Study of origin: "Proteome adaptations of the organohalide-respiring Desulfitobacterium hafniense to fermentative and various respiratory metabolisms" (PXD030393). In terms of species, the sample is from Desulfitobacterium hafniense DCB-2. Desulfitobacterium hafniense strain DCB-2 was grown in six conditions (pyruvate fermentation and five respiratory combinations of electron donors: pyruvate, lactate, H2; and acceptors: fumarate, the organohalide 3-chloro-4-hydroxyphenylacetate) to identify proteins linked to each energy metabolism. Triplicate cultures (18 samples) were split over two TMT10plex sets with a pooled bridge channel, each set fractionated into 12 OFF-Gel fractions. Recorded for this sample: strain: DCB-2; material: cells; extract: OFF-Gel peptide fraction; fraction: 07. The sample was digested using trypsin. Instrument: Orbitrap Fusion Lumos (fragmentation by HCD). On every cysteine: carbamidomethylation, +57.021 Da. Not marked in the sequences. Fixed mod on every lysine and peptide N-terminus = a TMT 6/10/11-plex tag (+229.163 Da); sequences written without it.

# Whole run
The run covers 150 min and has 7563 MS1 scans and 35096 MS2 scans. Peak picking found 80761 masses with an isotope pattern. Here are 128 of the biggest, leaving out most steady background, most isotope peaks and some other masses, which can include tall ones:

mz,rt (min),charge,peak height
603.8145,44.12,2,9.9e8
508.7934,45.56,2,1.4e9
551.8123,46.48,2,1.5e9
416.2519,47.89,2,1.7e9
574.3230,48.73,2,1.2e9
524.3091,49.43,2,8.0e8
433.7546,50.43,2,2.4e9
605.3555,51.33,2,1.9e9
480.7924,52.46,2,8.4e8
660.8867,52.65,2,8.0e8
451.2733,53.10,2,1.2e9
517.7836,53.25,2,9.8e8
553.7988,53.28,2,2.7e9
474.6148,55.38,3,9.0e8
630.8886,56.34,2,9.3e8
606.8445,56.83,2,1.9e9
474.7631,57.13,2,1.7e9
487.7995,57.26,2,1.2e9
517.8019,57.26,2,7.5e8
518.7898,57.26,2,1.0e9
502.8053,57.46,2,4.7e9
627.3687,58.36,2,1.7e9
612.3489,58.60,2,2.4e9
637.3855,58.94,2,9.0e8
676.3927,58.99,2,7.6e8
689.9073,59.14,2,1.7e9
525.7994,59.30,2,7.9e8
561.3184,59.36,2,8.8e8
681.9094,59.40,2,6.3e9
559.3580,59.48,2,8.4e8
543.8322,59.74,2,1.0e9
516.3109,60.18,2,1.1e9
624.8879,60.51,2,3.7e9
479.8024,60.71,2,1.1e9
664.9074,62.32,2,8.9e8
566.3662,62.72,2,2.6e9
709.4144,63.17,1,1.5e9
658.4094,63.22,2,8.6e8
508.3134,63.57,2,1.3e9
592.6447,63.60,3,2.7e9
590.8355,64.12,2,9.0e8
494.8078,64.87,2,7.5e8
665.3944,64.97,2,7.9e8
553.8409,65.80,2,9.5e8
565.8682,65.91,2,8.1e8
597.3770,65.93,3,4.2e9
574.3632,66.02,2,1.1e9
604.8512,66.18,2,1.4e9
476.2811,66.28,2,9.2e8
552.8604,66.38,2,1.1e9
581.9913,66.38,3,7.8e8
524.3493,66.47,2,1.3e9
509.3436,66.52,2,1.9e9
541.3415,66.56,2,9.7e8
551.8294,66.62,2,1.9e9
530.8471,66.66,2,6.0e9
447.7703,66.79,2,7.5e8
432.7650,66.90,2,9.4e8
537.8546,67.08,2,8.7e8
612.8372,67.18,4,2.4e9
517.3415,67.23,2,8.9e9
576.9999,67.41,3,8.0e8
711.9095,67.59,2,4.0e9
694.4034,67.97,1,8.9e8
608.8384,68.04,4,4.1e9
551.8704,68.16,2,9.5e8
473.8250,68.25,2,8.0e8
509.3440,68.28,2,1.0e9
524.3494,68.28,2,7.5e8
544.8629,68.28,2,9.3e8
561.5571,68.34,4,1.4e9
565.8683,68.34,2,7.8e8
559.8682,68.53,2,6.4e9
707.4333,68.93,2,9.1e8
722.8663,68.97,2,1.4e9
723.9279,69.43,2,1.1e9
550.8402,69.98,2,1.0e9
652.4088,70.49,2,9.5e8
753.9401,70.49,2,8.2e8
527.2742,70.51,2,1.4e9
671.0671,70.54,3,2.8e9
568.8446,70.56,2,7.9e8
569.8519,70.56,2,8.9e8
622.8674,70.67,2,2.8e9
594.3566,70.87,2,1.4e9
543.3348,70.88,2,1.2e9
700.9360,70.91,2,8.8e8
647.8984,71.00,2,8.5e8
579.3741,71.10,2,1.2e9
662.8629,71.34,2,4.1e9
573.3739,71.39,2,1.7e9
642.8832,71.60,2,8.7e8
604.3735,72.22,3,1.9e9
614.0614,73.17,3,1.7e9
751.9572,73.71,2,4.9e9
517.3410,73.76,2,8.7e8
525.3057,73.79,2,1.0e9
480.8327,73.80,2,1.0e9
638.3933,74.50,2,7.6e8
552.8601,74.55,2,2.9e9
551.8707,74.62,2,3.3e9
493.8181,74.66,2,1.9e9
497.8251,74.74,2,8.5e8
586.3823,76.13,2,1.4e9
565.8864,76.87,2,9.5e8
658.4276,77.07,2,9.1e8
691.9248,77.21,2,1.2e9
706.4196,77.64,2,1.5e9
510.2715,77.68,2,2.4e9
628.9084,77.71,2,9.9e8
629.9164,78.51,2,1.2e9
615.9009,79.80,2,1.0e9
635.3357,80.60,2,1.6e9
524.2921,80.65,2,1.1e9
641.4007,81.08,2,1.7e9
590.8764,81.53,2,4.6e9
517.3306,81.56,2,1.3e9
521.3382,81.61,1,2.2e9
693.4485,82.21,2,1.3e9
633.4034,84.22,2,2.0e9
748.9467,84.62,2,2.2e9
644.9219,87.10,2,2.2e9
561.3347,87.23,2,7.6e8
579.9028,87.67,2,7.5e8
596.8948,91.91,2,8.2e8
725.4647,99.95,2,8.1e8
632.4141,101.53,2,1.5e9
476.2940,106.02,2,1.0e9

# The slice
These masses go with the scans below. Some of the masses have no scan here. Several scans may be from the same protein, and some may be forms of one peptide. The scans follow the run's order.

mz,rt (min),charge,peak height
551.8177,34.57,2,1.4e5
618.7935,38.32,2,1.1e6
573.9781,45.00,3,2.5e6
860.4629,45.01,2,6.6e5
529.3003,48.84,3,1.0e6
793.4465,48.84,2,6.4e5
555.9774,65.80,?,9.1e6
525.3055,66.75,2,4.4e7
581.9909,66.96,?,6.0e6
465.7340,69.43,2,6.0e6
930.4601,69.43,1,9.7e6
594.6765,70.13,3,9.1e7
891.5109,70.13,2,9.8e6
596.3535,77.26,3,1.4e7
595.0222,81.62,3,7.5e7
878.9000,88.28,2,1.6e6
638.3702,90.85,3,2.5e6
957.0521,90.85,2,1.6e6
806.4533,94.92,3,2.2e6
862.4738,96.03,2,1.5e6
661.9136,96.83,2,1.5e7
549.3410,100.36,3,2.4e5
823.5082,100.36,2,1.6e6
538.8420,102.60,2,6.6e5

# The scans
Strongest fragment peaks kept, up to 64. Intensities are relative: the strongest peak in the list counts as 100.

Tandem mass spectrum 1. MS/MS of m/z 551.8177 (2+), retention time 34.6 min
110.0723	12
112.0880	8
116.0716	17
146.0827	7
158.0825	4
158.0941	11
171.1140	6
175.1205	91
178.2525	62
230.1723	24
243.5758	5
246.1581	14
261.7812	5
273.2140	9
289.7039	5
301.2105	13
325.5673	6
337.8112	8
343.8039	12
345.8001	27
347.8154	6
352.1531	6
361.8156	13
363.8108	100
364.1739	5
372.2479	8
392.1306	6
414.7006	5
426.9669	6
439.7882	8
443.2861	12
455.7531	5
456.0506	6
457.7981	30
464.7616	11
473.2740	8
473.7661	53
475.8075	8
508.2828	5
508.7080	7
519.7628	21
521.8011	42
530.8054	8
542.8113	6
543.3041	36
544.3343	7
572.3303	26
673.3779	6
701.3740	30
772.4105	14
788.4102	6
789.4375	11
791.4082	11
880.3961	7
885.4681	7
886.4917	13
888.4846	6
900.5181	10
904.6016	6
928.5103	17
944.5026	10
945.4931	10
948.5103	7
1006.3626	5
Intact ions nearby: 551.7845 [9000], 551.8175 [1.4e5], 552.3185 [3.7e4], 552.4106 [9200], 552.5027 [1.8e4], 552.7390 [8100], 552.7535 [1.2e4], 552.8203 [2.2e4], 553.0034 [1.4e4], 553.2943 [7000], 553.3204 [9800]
Proposed sequence: AAAEEARR
Probability correct: 0.85
Close rivals: other - 0.15
Protein: Cysteine--tRNA ligase (cysS, B8G1U2)
Labelled peaks: imm(R-NH3) = 112.09 | y1-NH3 = 158.09 | y1 = 175.12 | intact tag = 230.17 | a1 = 273.21 | b1 = 301.21 | b2 = 372.25 | b3 = 443.29 | b7-H2O^2 = 455.75 | b7^2 = 464.76 | parent-H2O^2 = 542.81 | parent-NH3^2 = 543.30 | a4 = 544.33 | b4 = 572.33 | a5 = 673.38 | b5 = 701.37 | b6 = 772.41 | a7 = 900.52 | b7 = 928.51

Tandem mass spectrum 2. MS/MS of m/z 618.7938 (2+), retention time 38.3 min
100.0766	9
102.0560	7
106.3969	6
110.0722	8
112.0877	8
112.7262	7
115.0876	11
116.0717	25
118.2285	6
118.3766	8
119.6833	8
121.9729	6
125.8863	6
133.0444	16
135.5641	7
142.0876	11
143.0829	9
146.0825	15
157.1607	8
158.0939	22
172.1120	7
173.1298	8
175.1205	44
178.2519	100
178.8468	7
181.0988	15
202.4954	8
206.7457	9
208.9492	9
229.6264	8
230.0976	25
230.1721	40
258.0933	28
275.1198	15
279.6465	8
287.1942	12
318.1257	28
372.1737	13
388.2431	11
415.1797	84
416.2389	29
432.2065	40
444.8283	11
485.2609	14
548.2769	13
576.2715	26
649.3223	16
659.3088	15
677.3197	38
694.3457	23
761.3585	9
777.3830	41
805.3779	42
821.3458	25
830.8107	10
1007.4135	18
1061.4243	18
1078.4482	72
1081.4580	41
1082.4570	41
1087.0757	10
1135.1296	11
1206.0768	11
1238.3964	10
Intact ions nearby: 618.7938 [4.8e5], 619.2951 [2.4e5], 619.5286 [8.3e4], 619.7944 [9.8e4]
Proposed sequence: GECTQPCR
Probability correct: 0.80
Close rivals: other - 0.20
Protein: Peptidase U32 (Dhaf_3558, B8FQB5), if the peptide is right
Labelled peaks: imm(E) = 102.06 | imm(R-NH3) = 112.09 | imm(C(cam)) = 133.04 | y1-NH3 = 158.09 | y1 = 175.12 | intact tag = 230.17 | b1 = 287.19 | y2-NH3 = 318.13 | a2 = 388.24 | y3-NH3 = 415.18 | b2 = 416.24 | y3 = 432.21 | a3 = 548.28 | b3 = 576.27 | a4 = 649.32 | b4-H2O = 659.31 | b4 = 677.32 | a5 = 777.38 | b5 = 805.38 | y6 = 821.35

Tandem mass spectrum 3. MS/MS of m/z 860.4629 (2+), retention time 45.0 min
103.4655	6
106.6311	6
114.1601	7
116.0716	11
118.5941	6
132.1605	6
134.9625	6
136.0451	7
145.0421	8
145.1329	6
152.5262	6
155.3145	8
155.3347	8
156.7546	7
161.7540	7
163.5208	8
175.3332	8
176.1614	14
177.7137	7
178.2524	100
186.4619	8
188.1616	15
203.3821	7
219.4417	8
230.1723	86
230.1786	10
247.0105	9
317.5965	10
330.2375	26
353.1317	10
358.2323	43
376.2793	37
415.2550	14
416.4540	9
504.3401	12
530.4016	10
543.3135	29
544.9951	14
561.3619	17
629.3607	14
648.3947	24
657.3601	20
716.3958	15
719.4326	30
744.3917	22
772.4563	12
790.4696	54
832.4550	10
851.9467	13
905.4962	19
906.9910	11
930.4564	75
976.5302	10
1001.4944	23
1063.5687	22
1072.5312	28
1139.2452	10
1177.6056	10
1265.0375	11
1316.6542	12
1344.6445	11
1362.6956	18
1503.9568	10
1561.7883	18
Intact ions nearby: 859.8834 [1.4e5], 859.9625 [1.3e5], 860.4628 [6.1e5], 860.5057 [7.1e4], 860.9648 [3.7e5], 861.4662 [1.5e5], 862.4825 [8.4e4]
Proposed sequence: QGQNSADAASGQK
Probability correct: 0.99
Protein: Cysteine--tRNA ligase (cysS, B8G1U2)
Labelled peaks: intact tag = 230.17 | a1 = 330.24 | b1 = 358.23 | y1 = 376.28 | b2 = 415.26 | y2 = 504.34 | b3 = 543.31 | y3 = 561.36 | a4 = 629.36 | y4 = 648.39 | b4 = 657.36 | a5 = 716.40 | y5 = 719.43 | b5 = 744.39 | y6-H2O = 772.46 | y6 = 790.47 | parent-NH3^2 = 851.95 | y7 = 905.50 | b7 = 930.46 | y8 = 976.53 | b8 = 1001.49 | y9 = 1063.57 | b9 = 1072.53 | y10 = 1177.61 | a12 = 1316.65 | b12 = 1344.64 | y12 = 1362.70

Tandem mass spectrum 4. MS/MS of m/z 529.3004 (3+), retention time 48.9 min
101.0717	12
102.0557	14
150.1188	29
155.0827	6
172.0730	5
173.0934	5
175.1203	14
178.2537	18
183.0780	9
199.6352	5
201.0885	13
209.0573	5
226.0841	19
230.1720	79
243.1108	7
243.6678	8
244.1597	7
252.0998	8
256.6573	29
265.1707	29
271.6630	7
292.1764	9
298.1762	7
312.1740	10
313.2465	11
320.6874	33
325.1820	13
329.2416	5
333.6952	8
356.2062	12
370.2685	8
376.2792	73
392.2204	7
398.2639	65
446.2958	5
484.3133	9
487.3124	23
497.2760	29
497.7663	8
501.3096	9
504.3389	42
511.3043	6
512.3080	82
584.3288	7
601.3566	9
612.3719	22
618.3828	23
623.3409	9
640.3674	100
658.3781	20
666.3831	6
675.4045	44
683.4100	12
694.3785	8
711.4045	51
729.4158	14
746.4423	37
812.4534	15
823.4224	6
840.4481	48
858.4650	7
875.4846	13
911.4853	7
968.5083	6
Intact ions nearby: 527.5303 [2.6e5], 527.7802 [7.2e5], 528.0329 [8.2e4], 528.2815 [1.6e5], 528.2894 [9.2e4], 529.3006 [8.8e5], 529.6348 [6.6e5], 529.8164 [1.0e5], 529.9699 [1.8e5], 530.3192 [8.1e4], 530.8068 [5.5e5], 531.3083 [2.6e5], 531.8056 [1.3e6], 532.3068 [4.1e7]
Proposed sequence: PANQAEAGNQK
Probability correct: 0.99
Protein: Cysteine--tRNA ligase (cysS, B8G1U2)
Labelled peaks: imm(Q) = 101.07 | imm(E) = 102.06 | internal GN = 172.07 | internal AE-CO = 173.09 | internal AE-H2O = 183.08 | internal AE = 201.09 | intact tag = 230.17 | internal NQ = 243.11 | y2-NH3^2 = 244.16 | a2 = 370.27 | y1 = 376.28 | b2 = 398.26 | a3 = 484.31 | y2-NH3 = 487.31 | y2 = 504.34 | b3 = 512.31 | y3-NH3 = 601.36 | a4 = 612.37 | y3 = 618.38 | b4-NH3 = 623.34 | b4 = 640.37 | y4-NH3 = 658.38 | y4 = 675.40 | a5 = 683.41 | b5-NH3 = 694.38 | b5 = 711.40 | y5-NH3 = 729.42 | y5 = 746.44 | a6 = 812.45 | b6-NH3 = 823.42 | b6 = 840.45 | y6-NH3 = 858.47 | y6 = 875.48 | b7 = 911.49 | b8 = 968.51

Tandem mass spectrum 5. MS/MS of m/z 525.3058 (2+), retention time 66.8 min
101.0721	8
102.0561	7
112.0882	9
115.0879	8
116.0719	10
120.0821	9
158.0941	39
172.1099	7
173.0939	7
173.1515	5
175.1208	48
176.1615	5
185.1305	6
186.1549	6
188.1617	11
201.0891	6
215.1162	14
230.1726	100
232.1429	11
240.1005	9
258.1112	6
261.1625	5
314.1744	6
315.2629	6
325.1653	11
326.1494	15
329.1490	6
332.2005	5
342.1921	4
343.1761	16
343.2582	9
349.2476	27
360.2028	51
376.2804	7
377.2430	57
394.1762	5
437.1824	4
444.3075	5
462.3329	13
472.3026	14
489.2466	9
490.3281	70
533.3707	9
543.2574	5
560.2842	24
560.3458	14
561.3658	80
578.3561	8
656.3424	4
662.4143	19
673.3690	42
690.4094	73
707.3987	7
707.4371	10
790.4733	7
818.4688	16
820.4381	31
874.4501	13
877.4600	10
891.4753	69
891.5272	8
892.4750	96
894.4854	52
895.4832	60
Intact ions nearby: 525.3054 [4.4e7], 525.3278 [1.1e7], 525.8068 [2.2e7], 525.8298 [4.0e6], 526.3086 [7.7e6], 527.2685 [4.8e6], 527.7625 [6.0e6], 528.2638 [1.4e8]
Proposed sequence: none found

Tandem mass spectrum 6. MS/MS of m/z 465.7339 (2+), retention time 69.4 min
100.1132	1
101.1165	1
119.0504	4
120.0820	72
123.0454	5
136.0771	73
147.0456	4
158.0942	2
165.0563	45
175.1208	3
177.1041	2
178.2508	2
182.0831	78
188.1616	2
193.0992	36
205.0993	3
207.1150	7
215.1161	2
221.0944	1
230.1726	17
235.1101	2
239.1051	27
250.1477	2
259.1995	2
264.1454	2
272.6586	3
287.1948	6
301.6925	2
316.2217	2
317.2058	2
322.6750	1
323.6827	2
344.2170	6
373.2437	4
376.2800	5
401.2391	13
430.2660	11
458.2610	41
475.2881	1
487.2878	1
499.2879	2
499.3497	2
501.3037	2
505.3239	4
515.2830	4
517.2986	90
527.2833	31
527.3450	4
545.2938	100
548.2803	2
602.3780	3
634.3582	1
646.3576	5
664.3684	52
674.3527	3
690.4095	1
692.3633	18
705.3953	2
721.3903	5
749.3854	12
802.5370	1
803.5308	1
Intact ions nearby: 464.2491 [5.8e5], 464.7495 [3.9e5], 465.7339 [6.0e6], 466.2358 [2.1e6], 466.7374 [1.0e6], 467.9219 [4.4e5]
Proposed sequence: GGGGSFGY
Probability correct: 0.99
Protein: Keratin, type I cytoskeletal 9 (KRT9, P35527, Homo sapiens) (or a close relative), a common contaminant
Labelled peaks: imm(F) = 120.08 | imm(Y) = 136.08 | internal FG-CO = 177.10 | y1 = 182.08 | internal FG = 205.10 | internal SF-CO = 207.12 | y2-H2O = 221.09 | intact tag = 230.17 | internal SF = 235.11 | y2 = 239.11 | a1 = 259.20 | b1 = 287.19 | a2 = 316.22 | b2 = 344.22 | a3 = 373.24 | b3 = 401.24 | a4 = 430.27 | b4 = 458.26 | a5 = 517.30 | b5-H2O = 527.28 | b5 = 545.29 | a6 = 664.37 | b6-H2O = 674.35 | b6 = 692.36 | a7 = 721.39 | b7 = 749.39

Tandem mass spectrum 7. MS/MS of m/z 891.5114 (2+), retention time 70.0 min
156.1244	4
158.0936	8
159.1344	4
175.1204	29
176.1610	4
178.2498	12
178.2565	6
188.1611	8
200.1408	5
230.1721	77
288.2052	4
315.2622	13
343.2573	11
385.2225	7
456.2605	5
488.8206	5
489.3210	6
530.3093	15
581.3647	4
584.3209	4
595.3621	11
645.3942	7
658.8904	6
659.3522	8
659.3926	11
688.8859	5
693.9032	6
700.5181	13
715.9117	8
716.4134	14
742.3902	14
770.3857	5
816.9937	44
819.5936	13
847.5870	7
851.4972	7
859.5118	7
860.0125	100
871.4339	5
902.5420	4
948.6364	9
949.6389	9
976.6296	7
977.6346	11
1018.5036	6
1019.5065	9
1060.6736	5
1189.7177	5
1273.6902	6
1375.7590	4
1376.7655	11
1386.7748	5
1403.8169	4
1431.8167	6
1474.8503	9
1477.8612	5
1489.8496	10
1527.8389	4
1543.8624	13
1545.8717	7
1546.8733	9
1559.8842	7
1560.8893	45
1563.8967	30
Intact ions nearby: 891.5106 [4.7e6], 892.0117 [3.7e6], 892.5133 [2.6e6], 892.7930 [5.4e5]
Proposed sequence: IKFEM[Oxidation]EQNLR
Probability correct: 0.99
Protein: Keratin, type I cytoskeletal 9 (KRT9, P35527, Homo sapiens) (or a close relative), a common contaminant
Labelled peaks: y1-NH3 = 158.09 | y1 = 175.12 | intact tag = 230.17 | y2 = 288.21 | a1 = 315.26 | b1 = 343.26 | y3-NH3 = 385.22 | y4 = 530.31 | y5 = 659.35 | b2 = 700.52 | y6-CH4SO = 742.39 | a3 = 819.59 | b3 = 847.59 | parent-CH4SO^2 = 859.51 | y7-CH4SO = 871.43 | a4 = 948.64 | a4 iso1 = 949.64 | b4 = 976.63 | y8-CH4SO = 1018.50 | y9-CH4SO = 1375.76

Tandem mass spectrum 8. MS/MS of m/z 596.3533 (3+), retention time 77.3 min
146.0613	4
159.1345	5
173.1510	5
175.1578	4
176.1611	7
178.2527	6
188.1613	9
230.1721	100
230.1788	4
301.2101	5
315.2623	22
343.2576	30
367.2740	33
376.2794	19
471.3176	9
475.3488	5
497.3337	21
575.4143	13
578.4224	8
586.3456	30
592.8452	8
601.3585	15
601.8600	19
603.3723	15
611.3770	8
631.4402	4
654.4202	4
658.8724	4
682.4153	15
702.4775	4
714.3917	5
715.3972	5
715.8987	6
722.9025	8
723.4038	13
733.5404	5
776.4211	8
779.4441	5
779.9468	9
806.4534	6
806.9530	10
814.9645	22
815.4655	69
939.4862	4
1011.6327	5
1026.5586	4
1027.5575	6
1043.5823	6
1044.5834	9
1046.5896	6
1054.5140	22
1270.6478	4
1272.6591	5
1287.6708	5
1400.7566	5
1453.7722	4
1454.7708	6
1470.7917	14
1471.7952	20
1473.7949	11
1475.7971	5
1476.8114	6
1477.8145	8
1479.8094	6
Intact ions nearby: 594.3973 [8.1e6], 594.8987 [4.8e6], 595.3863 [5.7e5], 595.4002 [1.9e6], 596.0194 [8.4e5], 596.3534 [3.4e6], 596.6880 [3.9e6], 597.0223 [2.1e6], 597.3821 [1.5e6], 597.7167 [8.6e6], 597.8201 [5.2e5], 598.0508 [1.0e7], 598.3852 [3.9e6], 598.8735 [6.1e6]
Proposed sequence: IQDW[Trp->Kynurenin]YDKK
Probability correct: 0.90
Protein: Keratin, type I cytoskeletal 9 (KRT9, P35527, Homo sapiens) (or a close relative), a common contaminant
Labelled peaks: intact tag = 230.17 | a1 = 315.26 | b1 = 343.26 | y2^2 = 367.27 | y1 = 376.28 | b2 = 471.32 | b3 = 586.35 | y5-NH3^2 = 592.85 | y5^2 = 601.36 | y5^2 iso1 = 601.86 | y6^2 = 658.87 | y7-NH3^2 = 714.39 | y7^2 = 722.90 | y7^2 iso1 = 723.40 | y2 = 733.54 | b4 = 776.42 | b5 = 939.49 | y4 = 1011.63 | b6 = 1054.51

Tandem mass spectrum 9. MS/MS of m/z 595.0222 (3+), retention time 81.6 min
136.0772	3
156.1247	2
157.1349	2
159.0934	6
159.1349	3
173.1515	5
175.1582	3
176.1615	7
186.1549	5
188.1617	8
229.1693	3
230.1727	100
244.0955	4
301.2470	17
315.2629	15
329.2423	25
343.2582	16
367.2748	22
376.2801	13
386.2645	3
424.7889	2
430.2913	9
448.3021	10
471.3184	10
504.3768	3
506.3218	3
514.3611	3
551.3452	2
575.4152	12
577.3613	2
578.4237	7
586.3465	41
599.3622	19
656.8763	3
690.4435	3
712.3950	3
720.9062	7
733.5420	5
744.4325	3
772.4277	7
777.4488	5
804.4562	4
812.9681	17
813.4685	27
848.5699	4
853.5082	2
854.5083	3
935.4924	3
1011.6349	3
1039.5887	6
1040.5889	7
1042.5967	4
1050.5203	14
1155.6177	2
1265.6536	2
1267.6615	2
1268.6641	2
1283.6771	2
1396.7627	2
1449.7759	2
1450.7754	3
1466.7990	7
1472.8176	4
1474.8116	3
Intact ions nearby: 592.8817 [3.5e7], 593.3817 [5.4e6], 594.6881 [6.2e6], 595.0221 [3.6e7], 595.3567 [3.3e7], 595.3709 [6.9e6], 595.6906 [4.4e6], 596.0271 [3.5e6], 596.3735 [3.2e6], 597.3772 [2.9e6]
Relative to scan 8, the neutral mass is about 3.99 Da lighter. The peaks in common include that scan's b1, b2, b3, y1, y2, y2^2 and y4. Shifted by that mass, divided by the ion's charge: scan 8's b4 to 772.43, b5 to 935.49, b6 to 1050.52, y5^2 to 599.36, y6^2 to 656.88.
Proposed sequence: IQDWYDKK
Probability correct: 0.99
Protein: Keratin, type I cytoskeletal 9 (KRT9, P35527, Homo sapiens) (or a close relative), a common contaminant
Labelled peaks: imm(Y) = 136.08 | imm(W) = 159.09 | intact tag = 230.17 | a1 = 315.26 | b1 = 343.26 | y2^2 = 367.27 | y1 = 376.28 | y3^2 = 424.79 | b2 = 471.32 | y4^2 = 506.32 | b3 = 586.35 | y5^2 = 599.36 | y6^2 = 656.88 | y7-NH3^2 = 712.40 | y7^2 = 720.91 | y2 = 733.54 | a4 = 744.43 | b4 = 772.43 | y3 = 848.57 | b5 = 935.49 | y4 = 1011.63 | b6 = 1050.52

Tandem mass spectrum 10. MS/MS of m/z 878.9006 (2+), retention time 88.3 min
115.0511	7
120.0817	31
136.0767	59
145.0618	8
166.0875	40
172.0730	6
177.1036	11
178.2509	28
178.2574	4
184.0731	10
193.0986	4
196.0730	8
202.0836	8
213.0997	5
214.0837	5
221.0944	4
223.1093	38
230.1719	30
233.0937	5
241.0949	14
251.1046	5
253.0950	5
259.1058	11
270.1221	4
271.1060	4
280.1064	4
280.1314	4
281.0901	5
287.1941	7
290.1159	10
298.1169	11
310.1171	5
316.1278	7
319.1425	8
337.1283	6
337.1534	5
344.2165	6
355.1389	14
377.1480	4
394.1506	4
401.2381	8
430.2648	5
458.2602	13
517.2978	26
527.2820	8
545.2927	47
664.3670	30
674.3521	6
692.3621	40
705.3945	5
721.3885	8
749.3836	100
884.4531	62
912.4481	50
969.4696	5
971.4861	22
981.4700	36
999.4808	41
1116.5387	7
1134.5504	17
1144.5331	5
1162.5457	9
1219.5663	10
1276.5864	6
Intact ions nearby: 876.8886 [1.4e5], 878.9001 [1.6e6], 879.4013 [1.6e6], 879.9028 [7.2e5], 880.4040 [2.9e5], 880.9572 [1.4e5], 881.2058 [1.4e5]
Compared with scan 6, the neutral mass is about 826.33 Da heavier. The peaks in common include scan 6's b1, b2, b3, b4, b5, b6 and b7.
Proposed sequence: GGGGSFGYSYGGGSGGGF
Probability correct: 0.99
Protein: Keratin, type I cytoskeletal 9 (KRT9, P35527, Homo sapiens) (or a close relative), a common contaminant
Labelled peaks: internal GG = 115.05 | imm(F) = 120.08 | imm(Y) = 136.08 | internal GS = 145.06 | y1 = 166.09 | internal GGG = 172.07 | internal GGS-H2O = 184.07 | internal GY-CO = 193.10 | internal GGS = 202.08 | internal GY = 221.09 | y2 = 223.11 | intact tag = 230.17 | internal YS-H2O = 233.09 | internal YS = 251.10 | internal GGGS = 259.11 | y3 = 280.13 | b1 = 287.19 | y4-H2O = 319.14 | y4 = 337.15 | b2 = 344.22 | b3 = 401.24 | a4 = 430.26 | b4 = 458.26 | a5 = 517.30 | b5-H2O = 527.28 | b5 = 545.29 | a6 = 664.37 | b6-H2O = 674.35 | b6 = 692.36 | a7 = 721.39 | b7 = 749.38 | a8 = 884.45 | b8 = 912.45 | a9 = 971.49 | b9-H2O = 981.47 | b9 = 999.48 | a10 = 1134.55 | b10-H2O = 1144.53 | b10 = 1162.55 | b11 = 1219.57 | b12 = 1276.59

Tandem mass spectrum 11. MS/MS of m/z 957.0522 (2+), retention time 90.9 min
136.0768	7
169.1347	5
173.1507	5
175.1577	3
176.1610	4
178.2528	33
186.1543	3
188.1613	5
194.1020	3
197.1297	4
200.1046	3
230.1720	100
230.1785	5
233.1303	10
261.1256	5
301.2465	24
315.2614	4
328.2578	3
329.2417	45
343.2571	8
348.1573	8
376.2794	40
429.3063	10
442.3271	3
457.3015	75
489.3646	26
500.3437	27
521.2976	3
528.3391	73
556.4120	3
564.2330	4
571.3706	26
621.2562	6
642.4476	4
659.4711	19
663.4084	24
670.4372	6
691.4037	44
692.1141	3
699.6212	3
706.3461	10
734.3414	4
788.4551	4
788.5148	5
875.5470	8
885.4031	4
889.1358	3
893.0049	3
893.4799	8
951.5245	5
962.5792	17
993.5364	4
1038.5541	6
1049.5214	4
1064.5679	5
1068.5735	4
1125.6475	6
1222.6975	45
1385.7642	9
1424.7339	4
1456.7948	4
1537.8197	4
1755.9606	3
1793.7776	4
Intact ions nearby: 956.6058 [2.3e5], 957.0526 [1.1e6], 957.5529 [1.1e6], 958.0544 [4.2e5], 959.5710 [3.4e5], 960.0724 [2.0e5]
Proposed sequence: VQAYPYSSEGLLK
Probability correct: 0.99
Protein: Cysteine--tRNA ligase (cysS, B8G1U2)
Labelled peaks: imm(Y) = 136.08 | internal QA = 200.10 | intact tag = 230.17 | internal YP-CO = 233.13 | internal YP = 261.13 | a1 = 301.25 | b1 = 329.24 | internal PYS = 348.16 | y1 = 376.28 | a2 = 429.31 | b2 = 457.30 | y2 = 489.36 | a3 = 500.34 | b3 = 528.34 | internal PYSSE = 564.23 | internal PYSSEG = 621.26 | y4-NH3 = 642.45 | y4 = 659.47 | a4 = 663.41 | b4 = 691.40 | b5 = 788.46 | y5 = 788.51 | y6 = 875.55 | b6 = 951.52 | y7 = 962.58 | b7 = 1038.55 | y8 = 1125.65 | y9 = 1222.70 | y10 = 1385.76 | b11 = 1424.73 | y11 = 1456.79 | b12 = 1537.82

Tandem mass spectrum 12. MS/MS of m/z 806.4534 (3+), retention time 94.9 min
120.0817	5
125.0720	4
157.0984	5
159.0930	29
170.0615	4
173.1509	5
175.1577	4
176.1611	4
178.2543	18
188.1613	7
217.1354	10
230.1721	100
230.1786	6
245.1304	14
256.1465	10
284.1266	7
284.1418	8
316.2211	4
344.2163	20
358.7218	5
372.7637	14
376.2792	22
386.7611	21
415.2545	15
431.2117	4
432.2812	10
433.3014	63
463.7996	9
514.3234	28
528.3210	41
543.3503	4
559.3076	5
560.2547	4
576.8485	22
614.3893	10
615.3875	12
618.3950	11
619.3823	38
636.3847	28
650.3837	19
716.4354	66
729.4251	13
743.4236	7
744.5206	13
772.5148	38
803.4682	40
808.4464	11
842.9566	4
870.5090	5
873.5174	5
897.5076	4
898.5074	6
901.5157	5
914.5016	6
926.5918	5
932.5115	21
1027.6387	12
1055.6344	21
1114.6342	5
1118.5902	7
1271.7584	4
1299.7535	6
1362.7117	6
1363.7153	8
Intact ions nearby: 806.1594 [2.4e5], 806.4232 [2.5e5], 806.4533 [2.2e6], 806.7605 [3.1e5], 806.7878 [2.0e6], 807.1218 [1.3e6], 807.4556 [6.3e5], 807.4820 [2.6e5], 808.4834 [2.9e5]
Proposed sequence: NAKPGEPFWESPWGK
Probability correct: 0.99
Protein: Cysteine--tRNA ligase (cysS, B8G1U2)
Labelled peaks: imm(F) = 120.08 | imm(W) = 159.09 | internal PF-CO = 217.14 | intact tag = 230.17 | internal PF = 245.13 | internal PW-CO = 256.15 | internal PGE = 284.13 | internal PW = 284.14 | a1 = 316.22 | b1 = 344.22 | y4^2 = 358.72 | y1 = 376.28 | b3^2 = 386.76 | b2 = 415.25 | internal PFW = 431.21 | y2 = 433.30 | b5^2 = 463.80 | b6^2 = 528.32 | internal EPFW = 560.25 | b7^2 = 576.85 | y3 = 619.38 | b8^2 = 650.38 | y4 = 716.44 | b9^2 = 743.42 | a3 = 744.52 | b3 = 772.51 | y5 = 803.47 | y6-H2O = 914.50 | b5 = 926.59 | y6 = 932.51 | a6 = 1027.64 | b6 = 1055.63 | y7 = 1118.59 | a8 = 1271.76 | b8 = 1299.75 | y9 = 1362.71 | y9 iso1 = 1363.72

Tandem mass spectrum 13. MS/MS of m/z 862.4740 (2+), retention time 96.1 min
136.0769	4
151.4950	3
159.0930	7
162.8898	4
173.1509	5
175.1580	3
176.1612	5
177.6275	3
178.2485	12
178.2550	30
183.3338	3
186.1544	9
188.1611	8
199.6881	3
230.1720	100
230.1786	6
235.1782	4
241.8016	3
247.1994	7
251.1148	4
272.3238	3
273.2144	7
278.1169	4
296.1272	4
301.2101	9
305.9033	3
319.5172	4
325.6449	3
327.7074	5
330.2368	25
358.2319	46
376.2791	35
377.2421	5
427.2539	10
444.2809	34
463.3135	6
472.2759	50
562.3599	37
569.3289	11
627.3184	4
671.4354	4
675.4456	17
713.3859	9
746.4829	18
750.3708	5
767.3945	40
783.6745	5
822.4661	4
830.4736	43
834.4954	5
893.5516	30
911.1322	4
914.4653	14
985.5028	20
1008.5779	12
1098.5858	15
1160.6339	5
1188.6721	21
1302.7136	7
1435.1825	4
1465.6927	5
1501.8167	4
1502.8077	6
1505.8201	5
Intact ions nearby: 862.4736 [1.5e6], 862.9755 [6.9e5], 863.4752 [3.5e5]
Proposed sequence: QNPM[Oxidation]DFALWK
Probability correct: 0.99
Protein: Cysteine--tRNA ligase (cysS, B8G1U2)
Labelled peaks: imm(W) = 159.09 | intact tag = 230.17 | a1 = 330.24 | b1 = 358.23 | y1 = 376.28 | a2 = 444.28 | b2 = 472.28 | y2 = 562.36 | b3 = 569.33 | y3 = 675.45 | y4 = 746.48 | b5-CH4SO = 767.39 | parent-CH4SO^2 = 830.47 | y5 = 893.55 | b6-CH4SO = 914.47 | b7-CH4SO = 985.50 | y6 = 1008.58 | b8-CH4SO = 1098.59 | y8-CH4SO = 1188.67 | y9-CH4SO = 1302.71

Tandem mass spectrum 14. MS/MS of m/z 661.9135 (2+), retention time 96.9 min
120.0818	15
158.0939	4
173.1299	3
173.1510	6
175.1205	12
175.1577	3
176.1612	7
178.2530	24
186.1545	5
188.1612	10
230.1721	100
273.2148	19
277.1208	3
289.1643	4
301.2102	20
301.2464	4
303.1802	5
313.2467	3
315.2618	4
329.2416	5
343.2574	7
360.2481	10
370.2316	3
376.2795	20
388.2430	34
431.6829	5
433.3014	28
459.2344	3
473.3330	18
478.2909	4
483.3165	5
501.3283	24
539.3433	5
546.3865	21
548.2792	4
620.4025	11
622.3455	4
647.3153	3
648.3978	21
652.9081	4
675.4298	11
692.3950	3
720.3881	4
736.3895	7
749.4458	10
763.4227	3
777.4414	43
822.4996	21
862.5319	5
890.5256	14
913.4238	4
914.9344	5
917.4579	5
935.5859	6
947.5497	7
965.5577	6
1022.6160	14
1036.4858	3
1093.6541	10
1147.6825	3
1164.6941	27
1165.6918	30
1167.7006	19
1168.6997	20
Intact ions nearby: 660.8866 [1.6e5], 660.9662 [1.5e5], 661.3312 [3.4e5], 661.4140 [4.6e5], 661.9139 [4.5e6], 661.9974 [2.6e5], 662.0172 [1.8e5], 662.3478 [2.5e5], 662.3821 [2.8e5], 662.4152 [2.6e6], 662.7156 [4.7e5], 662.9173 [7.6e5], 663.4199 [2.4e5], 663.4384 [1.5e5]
Proposed sequence: ASLFELGK
Probability correct: 0.99
Protein: Cysteine--tRNA ligase (cysS, B8G1U2)
Labelled peaks: imm(F) = 120.08 | intact tag = 230.17 | a1 = 273.21 | internal FE = 277.12 | b1 = 301.21 | a2 = 360.25 | b2-H2O = 370.23 | y1 = 376.28 | b2 = 388.24 | y2 = 433.30 | a3 = 473.33 | b3-H2O = 483.32 | b3 = 501.33 | y3 = 546.39 | a4 = 620.40 | b4 = 648.40 | parent-H2O^2 = 652.91 | y4 = 675.43 | a5 = 749.45 | b5 = 777.44 | y5 = 822.50 | a6 = 862.53 | b6 = 890.53 | y6 = 935.59 | b7 = 947.55 | y7 = 1022.62

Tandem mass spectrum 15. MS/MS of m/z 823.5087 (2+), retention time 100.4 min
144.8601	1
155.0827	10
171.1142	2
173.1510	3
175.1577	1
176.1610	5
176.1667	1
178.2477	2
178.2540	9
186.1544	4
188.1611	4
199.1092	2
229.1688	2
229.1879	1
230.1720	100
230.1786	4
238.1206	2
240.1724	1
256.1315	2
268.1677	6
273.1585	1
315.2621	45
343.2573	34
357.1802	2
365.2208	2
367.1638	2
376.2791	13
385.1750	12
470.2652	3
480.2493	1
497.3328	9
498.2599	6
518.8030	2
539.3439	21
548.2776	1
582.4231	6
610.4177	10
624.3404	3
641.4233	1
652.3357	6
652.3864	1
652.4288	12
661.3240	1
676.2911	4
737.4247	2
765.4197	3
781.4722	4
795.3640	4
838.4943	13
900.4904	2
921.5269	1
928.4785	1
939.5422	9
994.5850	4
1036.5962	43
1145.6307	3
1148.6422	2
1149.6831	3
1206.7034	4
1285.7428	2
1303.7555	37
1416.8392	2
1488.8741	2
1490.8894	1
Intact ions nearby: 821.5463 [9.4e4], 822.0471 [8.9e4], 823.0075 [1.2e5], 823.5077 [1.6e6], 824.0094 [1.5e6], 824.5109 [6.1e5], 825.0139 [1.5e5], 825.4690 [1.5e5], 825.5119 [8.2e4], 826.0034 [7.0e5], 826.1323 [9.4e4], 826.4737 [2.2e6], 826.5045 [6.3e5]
Proposed sequence: IPGLPTGEIYK
Probability correct: 0.99
Protein: 1,4-alpha-glucan branching enzyme GlgB (glgB, Q24VW3)
Labelled peaks: internal PG = 155.08 | internal GL = 171.11 | internal PT = 199.11 | intact tag = 230.17 | internal PTG-H2O = 238.12 | internal PTG = 256.13 | internal PGL = 268.17 | a1 = 315.26 | b1 = 343.26 | internal PGLP = 365.22 | y1 = 376.28 | internal PTGE = 385.18 | b3 = 497.33 | internal PTGEI = 498.26 | y7^2 = 518.80 | y2 = 539.34 | a4 = 582.42 | b4 = 610.42 | y10^2 = 652.39 | y3 = 652.43 | internal PTGEIY = 661.32 | y4 = 781.47 | y5 = 838.49 | y6-H2O = 921.53 | y6 = 939.54 | b8 = 994.59 | y7 = 1036.60 | y8 = 1149.68 | y9 = 1206.70 | y10-H2O = 1285.74 | y10 = 1303.76

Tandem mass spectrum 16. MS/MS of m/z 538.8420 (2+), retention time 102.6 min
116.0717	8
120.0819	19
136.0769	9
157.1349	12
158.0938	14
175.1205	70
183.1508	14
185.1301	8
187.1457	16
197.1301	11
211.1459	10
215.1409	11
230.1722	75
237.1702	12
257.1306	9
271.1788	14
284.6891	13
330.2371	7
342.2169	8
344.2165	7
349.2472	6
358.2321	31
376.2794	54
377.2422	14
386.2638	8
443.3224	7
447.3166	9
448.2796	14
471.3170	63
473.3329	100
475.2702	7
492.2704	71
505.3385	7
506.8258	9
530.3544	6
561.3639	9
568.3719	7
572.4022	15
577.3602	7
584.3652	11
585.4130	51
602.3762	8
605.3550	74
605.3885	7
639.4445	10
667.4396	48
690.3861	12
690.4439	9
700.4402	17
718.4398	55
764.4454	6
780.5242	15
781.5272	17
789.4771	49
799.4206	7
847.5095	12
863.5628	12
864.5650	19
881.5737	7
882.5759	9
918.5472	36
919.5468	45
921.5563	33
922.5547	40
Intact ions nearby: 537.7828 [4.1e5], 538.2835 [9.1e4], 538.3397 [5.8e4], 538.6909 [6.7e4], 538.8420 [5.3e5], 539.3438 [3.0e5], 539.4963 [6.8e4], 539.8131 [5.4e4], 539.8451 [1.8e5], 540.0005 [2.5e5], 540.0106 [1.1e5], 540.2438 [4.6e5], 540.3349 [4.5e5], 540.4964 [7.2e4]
Proposed sequence: FDLIAIR
Probability correct: 0.99
Protein: UPF0102 protein Dhaf_3740 (Dhaf_3740, B8FRJ6) (or a close relative)
Labelled peaks: imm(F) = 120.08 | y1-NH3 = 158.09 | y1 = 175.12 | intact tag = 230.17 | y2-NH3 = 271.18 | y3-NH3 = 342.22 | a1 = 349.25 | b1 = 377.24 | b2 = 492.27 | a3 = 577.36 | y5 = 585.41 | b3 = 605.36 | a4 = 690.44 | y6 = 700.44 | b4 = 718.44 | b5 = 789.48

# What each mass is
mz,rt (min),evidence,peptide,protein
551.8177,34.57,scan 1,AAAEEARR,cysS
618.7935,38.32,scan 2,GECTQPCR (uncertain),"Peptidase U32 (B8FQB5), if the peptide is right"
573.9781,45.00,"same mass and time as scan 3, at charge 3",QGQNSADAASGQK,cysS
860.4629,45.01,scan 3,QGQNSADAASGQK,cysS
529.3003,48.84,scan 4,PANQAEAGNQK,cysS
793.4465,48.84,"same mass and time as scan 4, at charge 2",PANQAEAGNQK,cysS
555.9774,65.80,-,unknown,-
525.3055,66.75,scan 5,unknown,-
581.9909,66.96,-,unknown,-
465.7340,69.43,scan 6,GGGGSFGY,"KRT9 of Homo sapiens (or a close relative), a contaminant"
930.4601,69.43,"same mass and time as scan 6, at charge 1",GGGGSFGY,"KRT9 of Homo sapiens (or a close relative), a contaminant"
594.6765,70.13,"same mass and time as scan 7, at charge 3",IKFEM[Oxidation]EQNLR,"KRT9 of Homo sapiens (or a close relative), a contaminant"
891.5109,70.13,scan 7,IKFEM[Oxidation]EQNLR,"KRT9 of Homo sapiens (or a close relative), a contaminant"
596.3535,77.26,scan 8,IQDW[Trp->Kynurenin]YDKK,"KRT9 of Homo sapiens (or a close relative), a contaminant"
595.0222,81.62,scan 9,IQDWYDKK,"KRT9 of Homo sapiens (or a close relative), a contaminant"
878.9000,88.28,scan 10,GGGGSFGYSYGGGSGGGF,"KRT9 of Homo sapiens (or a close relative), a contaminant"
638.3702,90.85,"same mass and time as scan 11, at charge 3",VQAYPYSSEGLLK,cysS
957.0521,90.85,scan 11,VQAYPYSSEGLLK,cysS
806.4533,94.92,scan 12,NAKPGEPFWESPWGK,cysS
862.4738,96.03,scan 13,QNPM[Oxidation]DFALWK,cysS
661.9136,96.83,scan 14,ASLFELGK,cysS
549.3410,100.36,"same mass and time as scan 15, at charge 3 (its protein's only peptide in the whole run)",IPGLPTGEIYK,glgB (rests on one peptide)
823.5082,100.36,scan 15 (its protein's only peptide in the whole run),IPGLPTGEIYK,glgB (rests on one peptide)
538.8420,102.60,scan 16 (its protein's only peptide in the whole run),FDLIAIR,Dhaf_3740 (or a close relative) (rests on one peptide)

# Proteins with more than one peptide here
- Scans 1, 3, 4, 11, 12, 13 and 14: 7 peptides of Cysteine--tRNA ligase (cysS, B8G1U2). These scans cover residues 176-200, 334-346, 349-356, 373-380, 386-398 and 417-427 of its 477 residues.
- Scans 6, 7, 8, 9 and 10: 4 peptides of Keratin, type I cytoskeletal 9 (KRT9, P35527, Homo sapiens), a common contaminant. These scans cover residues 64-81, 185-192 and 241-250 of its 623 residues.